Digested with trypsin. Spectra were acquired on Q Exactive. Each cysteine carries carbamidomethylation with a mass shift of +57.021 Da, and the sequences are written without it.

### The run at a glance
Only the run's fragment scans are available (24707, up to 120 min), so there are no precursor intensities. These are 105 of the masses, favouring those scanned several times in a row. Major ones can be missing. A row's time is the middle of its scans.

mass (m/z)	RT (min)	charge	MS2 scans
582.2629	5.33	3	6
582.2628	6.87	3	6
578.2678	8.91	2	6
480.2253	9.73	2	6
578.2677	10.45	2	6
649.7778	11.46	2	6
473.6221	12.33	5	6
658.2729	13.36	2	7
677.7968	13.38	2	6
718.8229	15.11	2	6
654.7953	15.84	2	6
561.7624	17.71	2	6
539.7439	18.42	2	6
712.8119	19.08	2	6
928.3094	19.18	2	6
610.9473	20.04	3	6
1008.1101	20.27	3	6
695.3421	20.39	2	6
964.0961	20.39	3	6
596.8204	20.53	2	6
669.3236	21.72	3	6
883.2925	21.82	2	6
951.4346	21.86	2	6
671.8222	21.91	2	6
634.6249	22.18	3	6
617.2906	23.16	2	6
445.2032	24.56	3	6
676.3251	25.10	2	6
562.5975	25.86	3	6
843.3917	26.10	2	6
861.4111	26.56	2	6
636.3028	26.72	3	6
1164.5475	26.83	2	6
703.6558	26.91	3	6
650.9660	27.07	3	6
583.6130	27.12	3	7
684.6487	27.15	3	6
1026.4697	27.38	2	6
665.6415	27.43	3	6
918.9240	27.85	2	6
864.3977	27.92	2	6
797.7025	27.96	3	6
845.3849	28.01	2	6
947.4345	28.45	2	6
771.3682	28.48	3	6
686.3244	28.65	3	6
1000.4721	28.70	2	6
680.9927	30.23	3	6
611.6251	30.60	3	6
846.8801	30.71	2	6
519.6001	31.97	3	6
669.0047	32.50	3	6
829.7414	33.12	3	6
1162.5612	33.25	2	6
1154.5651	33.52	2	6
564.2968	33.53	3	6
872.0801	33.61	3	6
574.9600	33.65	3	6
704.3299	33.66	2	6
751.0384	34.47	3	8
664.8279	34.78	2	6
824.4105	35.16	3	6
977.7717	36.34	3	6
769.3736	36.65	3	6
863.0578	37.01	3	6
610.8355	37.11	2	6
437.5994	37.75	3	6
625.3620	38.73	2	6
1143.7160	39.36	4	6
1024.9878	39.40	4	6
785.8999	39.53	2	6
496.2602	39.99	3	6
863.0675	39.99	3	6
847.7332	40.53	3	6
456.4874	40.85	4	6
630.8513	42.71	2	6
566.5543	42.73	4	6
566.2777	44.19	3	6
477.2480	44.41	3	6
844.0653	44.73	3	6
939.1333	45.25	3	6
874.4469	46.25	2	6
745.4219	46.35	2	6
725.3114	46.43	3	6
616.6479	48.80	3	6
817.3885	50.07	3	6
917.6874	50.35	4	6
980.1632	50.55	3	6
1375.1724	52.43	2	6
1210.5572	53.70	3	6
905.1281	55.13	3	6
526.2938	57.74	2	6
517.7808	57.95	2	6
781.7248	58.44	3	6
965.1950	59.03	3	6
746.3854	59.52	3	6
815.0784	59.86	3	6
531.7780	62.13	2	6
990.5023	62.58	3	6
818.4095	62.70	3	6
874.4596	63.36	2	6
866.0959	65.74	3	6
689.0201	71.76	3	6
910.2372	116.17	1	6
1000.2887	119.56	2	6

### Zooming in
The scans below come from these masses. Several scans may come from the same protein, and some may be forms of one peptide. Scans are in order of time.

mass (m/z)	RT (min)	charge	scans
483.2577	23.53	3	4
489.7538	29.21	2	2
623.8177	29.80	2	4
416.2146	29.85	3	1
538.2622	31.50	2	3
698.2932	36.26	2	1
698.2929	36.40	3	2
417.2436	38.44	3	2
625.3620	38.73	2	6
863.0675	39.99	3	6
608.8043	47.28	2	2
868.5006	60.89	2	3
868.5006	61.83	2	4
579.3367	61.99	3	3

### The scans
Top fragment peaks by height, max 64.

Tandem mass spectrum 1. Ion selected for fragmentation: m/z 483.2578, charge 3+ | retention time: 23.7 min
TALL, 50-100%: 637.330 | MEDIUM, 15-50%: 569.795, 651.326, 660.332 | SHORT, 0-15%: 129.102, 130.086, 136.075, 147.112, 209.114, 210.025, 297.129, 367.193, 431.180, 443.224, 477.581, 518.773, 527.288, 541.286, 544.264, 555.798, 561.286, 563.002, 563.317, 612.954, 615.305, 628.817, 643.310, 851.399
Putative peptide: RCNLANRPVGYK - high
Ion assignments: 147.112: y(1) +K | 367.193: y(3) +GY | 563.317: y(5) +PV | 431.180: b(3) +RCN | 544.264: b(4) +L | 615.305: b(5) +A | 443.224: b(7)^2+ +NR | 541.286: b(9)^2+ +PV | 569.795: b(10)^2+ +G | 651.326: b(11)^2+ +Y | 129.102: y(1)-18 | 130.086: y(1)-17 | 561.286: b(10)-17^2+ | 477.581: prec-17^3+ | 136.075: Y immonium

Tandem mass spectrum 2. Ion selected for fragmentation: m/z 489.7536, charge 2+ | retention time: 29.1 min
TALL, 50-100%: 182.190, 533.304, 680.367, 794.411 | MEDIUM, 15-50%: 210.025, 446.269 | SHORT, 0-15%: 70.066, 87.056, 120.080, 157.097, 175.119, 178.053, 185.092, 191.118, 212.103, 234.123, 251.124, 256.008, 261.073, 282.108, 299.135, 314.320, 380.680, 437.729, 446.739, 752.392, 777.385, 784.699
Putative peptide: SPNFSGTLR - high
Ion assignments: 175.119: y(1) +R | 446.269: y(4) +GTL | 533.304: y(5) +S | 680.367: y(6) +F | 794.411: y(7) +N | 185.092: b(2) +SP | 299.135: b(3) +N | 777.385: y(7)-17 | 437.729: y(8)-17^2+ | 282.108: b(3)-17 | 157.097: a(2) | 212.103: internal PN | 70.066: P immonium | 87.056: N immonium | 120.080: F immonium

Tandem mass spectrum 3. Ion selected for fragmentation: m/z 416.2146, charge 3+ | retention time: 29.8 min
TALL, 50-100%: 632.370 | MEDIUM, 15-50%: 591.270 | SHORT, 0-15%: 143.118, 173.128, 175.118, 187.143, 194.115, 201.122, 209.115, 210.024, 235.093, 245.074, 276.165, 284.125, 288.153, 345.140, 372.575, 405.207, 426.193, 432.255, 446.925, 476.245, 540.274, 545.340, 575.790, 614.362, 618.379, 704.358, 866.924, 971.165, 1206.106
Putative peptide: AVVDSAIDAETR - high
Ion assignments: 175.118: y(1) +R | 276.165: y(2) +T | 405.207: y(3) +E | 476.245: y(4) +A | 591.270: y(5) +D | 704.358: y(6) +I | 143.118: a(2)

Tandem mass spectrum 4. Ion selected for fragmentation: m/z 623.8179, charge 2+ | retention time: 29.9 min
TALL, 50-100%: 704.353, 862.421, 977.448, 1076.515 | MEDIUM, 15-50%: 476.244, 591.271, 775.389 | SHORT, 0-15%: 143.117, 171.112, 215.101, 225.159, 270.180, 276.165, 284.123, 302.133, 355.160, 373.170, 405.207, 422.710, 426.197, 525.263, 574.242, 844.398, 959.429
Same neutral mass as scan 3, in a different charge state and at about the same time. The peaks in common include scan 3's y(2), y(3), y(4), y(5) and y(6).
Putative peptide: AVVDSAIDAETR - high
Ion assignments: 276.165: y(2) +TR | 405.207: y(3) +E | 476.244: y(4) +A | 591.271: y(5) +D | 704.353: y(6) +I | 775.389: y(7) +A | 862.421: y(8) +S | 977.448: y(9) +D | 1076.515: y(10) +V | 171.112: b(2) +AV | 270.180: b(3) +V | 574.242: y(5)-17 | 422.710: y(8)-18^2+ | 959.429: y(9)-18 | 525.263: b(6)-18 | 143.117: a(2) | 215.101: internal VD | 284.123: internal VDS-18 | 302.133: internal VDS | 373.170: internal VDSA

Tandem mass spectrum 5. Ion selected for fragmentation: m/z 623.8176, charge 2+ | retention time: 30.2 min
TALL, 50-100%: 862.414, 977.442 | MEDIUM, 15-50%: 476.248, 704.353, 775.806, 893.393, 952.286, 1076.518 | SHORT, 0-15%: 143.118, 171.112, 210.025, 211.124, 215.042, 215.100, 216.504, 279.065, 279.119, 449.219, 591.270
The same precursor as scan 4 and at about the same time. Recurring here: scan 4's b(2), y(4), y(5), y(6), y(8), y(9) and y(10).
Putative peptide: AVVDSAIDAETR - high
Ion assignments: 476.248: y(4) | 591.270: y(5) +D | 704.353: y(6) +I | 862.414: y(8) +SA | 977.442: y(9) +D | 1076.518: y(10) +V | 171.112: b(2) +AV | 143.118: a(2) | 215.100: internal VD

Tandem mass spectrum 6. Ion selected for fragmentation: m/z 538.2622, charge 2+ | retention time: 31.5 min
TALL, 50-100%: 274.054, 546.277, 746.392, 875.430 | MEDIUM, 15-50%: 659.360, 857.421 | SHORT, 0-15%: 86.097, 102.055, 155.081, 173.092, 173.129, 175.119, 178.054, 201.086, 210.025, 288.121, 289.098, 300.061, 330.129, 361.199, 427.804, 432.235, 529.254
Putative peptide: AEESINAWR - high
Ion assignments: 175.119: y(1) +R | 361.199: y(2) +W | 432.235: y(3) +A | 546.277: y(4) +N | 659.360: y(5) +I | 746.392: y(6) +S | 875.430: y(7) +E | 201.086: b(2) +AE | 330.129: b(3) +E | 857.421: y(7)-18 | 173.092: a(2) | 529.254: prec-18^2+ | 86.097: L/I immonium | 102.055: E immonium

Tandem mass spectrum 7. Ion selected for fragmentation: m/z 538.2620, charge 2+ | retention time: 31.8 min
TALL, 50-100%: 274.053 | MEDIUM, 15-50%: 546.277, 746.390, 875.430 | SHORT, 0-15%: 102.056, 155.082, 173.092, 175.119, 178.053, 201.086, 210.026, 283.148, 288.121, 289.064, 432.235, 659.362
Same precursor as scan 6 and at about the same time. The peaks in common include scan 6's b(2), y(1), y(3), y(4), y(5), y(6) and y(7).
Putative peptide: AEESINAWR - high
Ion assignments: 175.119: y(1) +R | 432.235: y(3) +AW | 546.277: y(4) +N | 659.362: y(5) +I | 746.390: y(6) +S | 875.430: y(7) +E | 201.086: b(2) +AE | 173.092: a(2) | 102.056: E immonium

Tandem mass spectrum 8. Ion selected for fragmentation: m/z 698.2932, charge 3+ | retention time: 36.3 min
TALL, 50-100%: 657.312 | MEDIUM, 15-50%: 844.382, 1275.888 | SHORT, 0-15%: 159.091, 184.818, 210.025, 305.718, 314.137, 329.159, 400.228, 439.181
Putative peptide: GNPGDYCSPSSQWPCAPGR - low
Ion assignments: 400.228: y(4) | 657.312: y(6) +PC | 329.159: y(6)^2+ | 159.091: W immonium

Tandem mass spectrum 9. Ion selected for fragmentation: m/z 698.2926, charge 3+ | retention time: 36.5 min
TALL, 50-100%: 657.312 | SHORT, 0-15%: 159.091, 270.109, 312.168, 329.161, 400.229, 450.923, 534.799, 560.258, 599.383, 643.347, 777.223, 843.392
Putative peptide: GNPGDYCSPSSQWPCAPGR - low
Ion assignments: 400.229: y(4) | 560.258: y(5) +C | 657.312: y(6) +P | 329.161: y(6)^2+ | 843.392: y(7) +W | 312.168: y(3)-17 | 270.109: internal PGD | 159.091: W immonium

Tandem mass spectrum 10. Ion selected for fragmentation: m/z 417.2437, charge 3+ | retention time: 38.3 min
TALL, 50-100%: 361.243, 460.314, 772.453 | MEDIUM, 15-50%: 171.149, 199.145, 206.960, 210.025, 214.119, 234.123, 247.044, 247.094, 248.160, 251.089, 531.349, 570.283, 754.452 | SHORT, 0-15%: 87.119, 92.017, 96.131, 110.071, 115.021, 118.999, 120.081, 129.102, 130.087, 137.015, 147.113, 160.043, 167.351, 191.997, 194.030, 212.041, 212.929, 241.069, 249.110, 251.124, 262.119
Putative peptide: VVNFGTTAVITK - high
Ion assignments: 147.113: y(1) +K | 248.160: y(2) +T | 361.243: y(3) +I | 460.314: y(4) +V | 531.349: y(5) +A | 199.145: b(2) +VV | 129.102: y(1)-18 | 130.087: y(1)-17 | 772.453: y(8)-18 | 171.149: a(2) | 214.119: internal VN | 234.123: internal NF-28 | 262.119: internal NF | 120.081: F immonium

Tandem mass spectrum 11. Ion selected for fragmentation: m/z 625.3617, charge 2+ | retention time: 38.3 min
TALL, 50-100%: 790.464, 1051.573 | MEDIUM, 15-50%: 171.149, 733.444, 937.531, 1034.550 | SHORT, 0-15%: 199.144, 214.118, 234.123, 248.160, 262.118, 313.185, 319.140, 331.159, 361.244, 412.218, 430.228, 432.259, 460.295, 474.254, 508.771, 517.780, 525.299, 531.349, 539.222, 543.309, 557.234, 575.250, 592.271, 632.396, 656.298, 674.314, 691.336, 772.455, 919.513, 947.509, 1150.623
Same neutral mass as scan 10, at another charge and at about the same time. Shared peaks include scan 10's b(2), y(2), y(3) and y(5).
Putative peptide: VVNFGTTAVITK - high
Ion assignments: 248.160: y(2) +TK | 361.244: y(3) +I | 531.349: y(5) +AV | 632.396: y(6) +T | 733.444: y(7) +T | 790.464: y(8) +G | 937.531: y(9) +F | 1051.573: y(10) +N | 199.144: b(2) +VV | 313.185: b(3) +N | 772.455: y(8)-18 | 919.513: y(9)-18 | 1034.550: y(10)-17 | 517.780: y(10)-17^2+ | 171.149: a(2) | 214.118: internal VN | 234.123: internal NF-28 | 262.118: internal NF | 319.140: internal NFG | 331.159: internal GTTA

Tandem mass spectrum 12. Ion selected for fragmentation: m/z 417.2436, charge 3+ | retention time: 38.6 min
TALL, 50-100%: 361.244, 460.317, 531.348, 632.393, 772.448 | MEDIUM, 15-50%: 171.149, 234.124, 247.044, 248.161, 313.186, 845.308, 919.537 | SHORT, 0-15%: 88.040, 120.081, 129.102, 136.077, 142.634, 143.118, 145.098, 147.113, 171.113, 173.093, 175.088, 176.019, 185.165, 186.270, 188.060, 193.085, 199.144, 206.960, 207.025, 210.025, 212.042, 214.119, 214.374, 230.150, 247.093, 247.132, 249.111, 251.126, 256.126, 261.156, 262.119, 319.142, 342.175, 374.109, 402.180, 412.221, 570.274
The same neutral mass as scan 11, at another charge and at about the same time. Recurring here: scan 11's b(2), b(3), y(2), y(3), y(5) and y(6).
Putative peptide: VVNFGTTAVITK - high
Ion assignments: 147.113: y(1) +K | 248.161: y(2) +T | 361.244: y(3) +I | 460.317: y(4) +V | 531.348: y(5) +A | 632.393: y(6) +T | 199.144: b(2) +VV | 313.186: b(3) +N | 129.102: y(1)-18 | 230.150: y(2)-18 | 772.448: y(8)-18 | 919.537: y(9)-18 | 171.149: a(2) | 143.118: internal AV-28 | 145.098: internal TA-28 | 171.113: internal AV | 173.093: internal TA | 214.119: internal VN | 234.124: internal NF-28 | 262.119: internal NF | 319.142: internal NFG | 120.081: F immonium

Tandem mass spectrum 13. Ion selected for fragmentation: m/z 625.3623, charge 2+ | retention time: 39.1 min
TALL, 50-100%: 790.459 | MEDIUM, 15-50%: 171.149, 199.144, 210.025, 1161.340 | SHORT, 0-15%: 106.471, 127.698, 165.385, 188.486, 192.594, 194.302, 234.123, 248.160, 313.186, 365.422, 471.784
The same neutral mass as scan 12, in a different charge state. Recurring here: scan 12's b(2), b(3) and y(2).
Putative peptide: VVNFGTTAVITK - fairly high
Ion assignments: 248.160: y(2) +TK | 790.459: y(8) | 199.144: b(2) +VV | 313.186: b(3) +N | 171.149: a(2)

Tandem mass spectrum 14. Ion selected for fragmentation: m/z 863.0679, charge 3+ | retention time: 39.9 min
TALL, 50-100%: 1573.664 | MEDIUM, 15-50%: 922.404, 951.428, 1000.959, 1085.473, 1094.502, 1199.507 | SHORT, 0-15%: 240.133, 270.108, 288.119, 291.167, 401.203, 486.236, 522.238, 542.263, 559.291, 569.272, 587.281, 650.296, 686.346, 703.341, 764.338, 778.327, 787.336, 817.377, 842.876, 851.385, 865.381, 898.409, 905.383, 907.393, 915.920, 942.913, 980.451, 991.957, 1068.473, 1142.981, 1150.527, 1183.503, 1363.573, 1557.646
Putative peptide: ASELWVAEKPNYNYGTNQCASGK - high
Ion assignments: 291.167: y(3) +SGK | 522.238: y(5) +CA | 650.296: y(6) +Q | 764.338: y(7) +N | 865.381: y(8) +T | 922.404: y(9) +G | 1085.473: y(10) +Y | 1199.507: y(11) +N | 1573.664: y(14) +PNY | 787.336: y(14)^2+ | 851.385: y(15)^2+ +K | 915.920: y(16)^2+ +E | 951.428: y(17)^2+ +A | 1000.959: y(18)^2+ +V | 1150.527: y(20)^2+ +LW | 288.119: b(3) +ASE | 401.203: b(4) +L | 587.281: b(5) +W | 686.346: b(6) +V | 905.383: y(9)-17 | 778.327: y(14)-18^2+ | 842.876: y(15)-17^2+ | 907.393: y(16)-17^2+ | 942.913: y(17)-17^2+ | 991.957: y(18)-18^2+ | 270.108: b(3)-18 | 569.272: b(5)-18 | 559.291: a(5) | 486.236: internal WVAE

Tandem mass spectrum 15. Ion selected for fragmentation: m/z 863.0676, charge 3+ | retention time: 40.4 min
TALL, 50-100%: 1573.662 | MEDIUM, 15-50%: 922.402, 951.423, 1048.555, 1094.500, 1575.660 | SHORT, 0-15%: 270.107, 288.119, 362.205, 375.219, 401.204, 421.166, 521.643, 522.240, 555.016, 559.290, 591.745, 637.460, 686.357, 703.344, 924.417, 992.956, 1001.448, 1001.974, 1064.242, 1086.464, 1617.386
Same precursor as scan 14. The peaks in common include that scan's b(3), b(4), b(6), y(5), y(9), y(14) and y(17)^2+.
Putative peptide: ASELWVAEKPNYNYGTNQCASGK - fairly high
Ion assignments: 362.205: y(4) | 522.240: y(5) +C | 922.402: y(9) | 1573.662: y(14) | 951.423: y(17)^2+ +AEK | 288.119: b(3) +ASE | 401.204: b(4) +L | 686.357: b(6) +WV | 591.745: y(11)-17^2+ | 270.107: b(3)-18

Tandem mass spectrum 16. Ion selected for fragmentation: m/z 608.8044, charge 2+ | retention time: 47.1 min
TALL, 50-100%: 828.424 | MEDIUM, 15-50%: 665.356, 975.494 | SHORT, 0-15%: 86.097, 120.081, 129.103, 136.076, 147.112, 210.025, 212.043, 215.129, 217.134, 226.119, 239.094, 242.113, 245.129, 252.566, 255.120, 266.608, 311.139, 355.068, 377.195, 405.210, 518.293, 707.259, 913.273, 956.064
Putative peptide: SGPFYFISGNK - high
Ion assignments: 147.112: y(1) +K | 405.210: y(4) +SGN | 518.293: y(5) +I | 665.356: y(6) +F | 828.424: y(7) +Y | 975.494: y(8) +F | 242.113: b(3) +SGP | 129.103: y(1)-18 | 217.134: internal PF-28 | 245.129: internal PF | 311.139: internal FY | 86.097: L/I immonium | 120.081: F immonium | 136.076: Y immonium

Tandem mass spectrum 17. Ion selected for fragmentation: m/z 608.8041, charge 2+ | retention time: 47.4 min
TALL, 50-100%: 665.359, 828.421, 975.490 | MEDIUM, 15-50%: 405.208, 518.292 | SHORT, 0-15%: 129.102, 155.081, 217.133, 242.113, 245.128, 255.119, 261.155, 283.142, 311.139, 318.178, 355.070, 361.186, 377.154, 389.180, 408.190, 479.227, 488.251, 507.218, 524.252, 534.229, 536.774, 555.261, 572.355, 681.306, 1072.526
The same precursor as scan 16 and at about the same time. Recurring here: that scan's b(3), y(4), y(5), y(6), y(7) and y(8).
Putative peptide: SGPFYFISGNK - high
Ion assignments: 261.155: y(2) +NK | 318.178: y(3) +G | 405.208: y(4) +S | 518.292: y(5) +I | 665.359: y(6) +F | 828.421: y(7) +Y | 975.490: y(8) +F | 488.251: y(8)^2+ | 536.774: y(9)^2+ +P | 242.113: b(3) +SGP | 389.180: b(4) +F | 129.102: y(1)-18 | 534.229: b(5)-18 | 681.306: b(6)-18 | 361.186: a(4) | 155.081: internal GP | 217.133: internal PF-28 | 245.128: internal PF | 283.142: internal FY-28 | 311.139: internal FY | 408.190: internal PFY | 555.261: internal PFYF

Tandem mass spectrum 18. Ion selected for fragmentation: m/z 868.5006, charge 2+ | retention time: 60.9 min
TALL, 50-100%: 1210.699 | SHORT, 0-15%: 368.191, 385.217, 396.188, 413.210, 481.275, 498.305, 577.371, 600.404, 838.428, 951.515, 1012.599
Putative peptide: IANNLPTPSEVVQLLK - fairly high
Ion assignments: 600.404: y(5) | 1012.599: y(9) | 1210.699: y(11) +PT | 413.210: b(4) | 396.188: b(4)-17 | 385.217: a(4)

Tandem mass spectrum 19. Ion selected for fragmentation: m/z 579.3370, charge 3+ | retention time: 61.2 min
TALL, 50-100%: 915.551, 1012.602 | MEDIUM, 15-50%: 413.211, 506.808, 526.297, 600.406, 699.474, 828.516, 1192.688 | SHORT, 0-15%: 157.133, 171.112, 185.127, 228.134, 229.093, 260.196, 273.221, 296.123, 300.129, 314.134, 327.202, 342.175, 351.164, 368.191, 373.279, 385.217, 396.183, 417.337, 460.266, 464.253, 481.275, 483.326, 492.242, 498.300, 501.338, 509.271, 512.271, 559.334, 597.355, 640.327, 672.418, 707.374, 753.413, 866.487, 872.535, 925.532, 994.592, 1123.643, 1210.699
Same neutral mass as scan 18, in a different charge state and at about the same time. Shared peaks include scan 18's b(4), y(5), y(9) and y(11).
Putative peptide: IANNLPTPSEVVQLLK - high
Ion assignments: 260.196: y(2) +LK | 373.279: y(3) +L | 501.338: y(4) +Q | 600.406: y(5) +V | 699.474: y(6) +V | 828.516: y(7) +E | 915.551: y(8) +S | 1012.602: y(9) +P | 506.808: y(9)^2+ | 1210.699: y(11) +PT | 185.127: b(2) +IA | 413.211: b(4) +NN | 526.297: b(5) +L | 483.326: y(4)-18 | 994.592: y(9)-18 | 1192.688: y(11)-18 | 396.183: b(4)-17 | 509.271: b(5)-17 | 707.374: b(7)-17 | 157.133: a(2) | 385.217: a(4) | 498.300: a(5) | 228.134: internal NL | 229.093: internal NN | 296.123: internal PSE-18 | 300.129: internal ANN | 314.134: internal PSE | 327.202: internal VVQ | 342.175: internal NNL | 512.271: internal PSEVV | 640.327: internal PSEVVQ

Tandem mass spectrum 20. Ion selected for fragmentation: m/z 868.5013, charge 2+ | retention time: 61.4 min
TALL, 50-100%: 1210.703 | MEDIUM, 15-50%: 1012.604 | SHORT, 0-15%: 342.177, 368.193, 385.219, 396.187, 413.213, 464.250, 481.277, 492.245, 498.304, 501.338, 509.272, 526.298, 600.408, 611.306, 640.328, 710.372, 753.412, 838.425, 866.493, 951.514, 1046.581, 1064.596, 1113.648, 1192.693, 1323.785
The same neutral mass as scan 19, at another charge and at about the same time. The peaks in common include scan 19's b(4), b(5), y(4), y(5), y(9) and y(11).
Putative peptide: IANNLPTPSEVVQLLK - fairly high
Ion assignments: 501.338: y(4) | 600.408: y(5) +V | 1012.604: y(9) | 1113.648: y(10) +T | 1210.703: y(11) +P | 1323.785: y(12) +L | 413.213: b(4) | 526.298: b(5) +L | 1192.693: y(11)-18 | 396.187: b(4)-17 | 509.272: b(5)-17 | 385.219: a(4) | 498.304: a(5) | 342.177: internal NNL | 611.306: internal PTPSEV | 640.328: internal PSEVVQ

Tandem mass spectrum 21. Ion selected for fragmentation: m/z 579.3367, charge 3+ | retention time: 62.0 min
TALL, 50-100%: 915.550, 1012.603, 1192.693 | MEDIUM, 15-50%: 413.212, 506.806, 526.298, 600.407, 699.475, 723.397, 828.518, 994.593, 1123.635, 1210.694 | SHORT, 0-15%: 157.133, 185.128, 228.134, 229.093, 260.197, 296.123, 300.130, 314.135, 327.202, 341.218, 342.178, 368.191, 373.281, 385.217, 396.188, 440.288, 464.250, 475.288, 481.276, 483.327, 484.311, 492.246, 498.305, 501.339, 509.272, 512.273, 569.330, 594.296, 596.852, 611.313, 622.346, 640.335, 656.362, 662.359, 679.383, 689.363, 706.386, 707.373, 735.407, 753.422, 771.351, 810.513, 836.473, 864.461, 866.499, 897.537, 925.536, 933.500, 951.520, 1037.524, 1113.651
The same neutral mass as scan 20, in a different charge state. Shared peaks include that scan's b(4), b(5), y(4), y(5), y(9), y(10) and y(11).
Putative peptide: IANNLPTPSEVVQLLK - high
Ion assignments: 260.197: y(2) +LK | 373.281: y(3) +L | 501.339: y(4) +Q | 600.407: y(5) +V | 699.475: y(6) +V | 828.518: y(7) +E | 915.550: y(8) +S | 1012.603: y(9) +P | 506.806: y(9)^2+ | 1113.651: y(10) +T | 1210.694: y(11) +P | 185.128: b(2) +IA | 413.212: b(4) +NN | 526.298: b(5) +L | 1037.524: b(10) | 483.327: y(4)-18 | 484.311: y(4)-17 | 810.513: y(7)-18 | 897.537: y(8)-18 | 994.593: y(9)-18 | 1192.693: y(11)-18 | 596.852: y(11)-18^2+ | 396.188: b(4)-17 | 509.272: b(5)-17 | 706.386: b(7)-18 | 707.373: b(7)-17 | 157.133: a(2) | 385.217: a(4) | 498.305: a(5) | 228.134: internal NL | 229.093: internal NN | 296.123: internal PSE-18 | 300.130: internal ANN | 314.135: internal PSE | 327.202: internal VVQ | 341.218: internal VQL | 342.178: internal NNL | 440.288: internal VVQL | 512.273: internal PSEVV

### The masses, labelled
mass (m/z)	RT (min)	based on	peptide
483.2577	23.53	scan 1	RCNLANRPVGYK
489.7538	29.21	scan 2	SPNFSGTLR
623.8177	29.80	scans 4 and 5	AVVDSAIDAETR
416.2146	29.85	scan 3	AVVDSAIDAETR
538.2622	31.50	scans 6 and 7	AEESINAWR
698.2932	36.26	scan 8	GNPGDYCSPSSQWPCAPGR (uncertain)
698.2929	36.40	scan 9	GNPGDYCSPSSQWPCAPGR (uncertain)
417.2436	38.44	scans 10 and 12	VVNFGTTAVITK
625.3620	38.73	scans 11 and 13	VVNFGTTAVITK
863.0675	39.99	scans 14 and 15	ASELWVAEKPNYNYGTNQCASGK
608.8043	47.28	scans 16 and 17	SGPFYFISGNK
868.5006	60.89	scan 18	IANNLPTPSEVVQLLK
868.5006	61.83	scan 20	IANNLPTPSEVVQLLK
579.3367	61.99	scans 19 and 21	IANNLPTPSEVVQLLK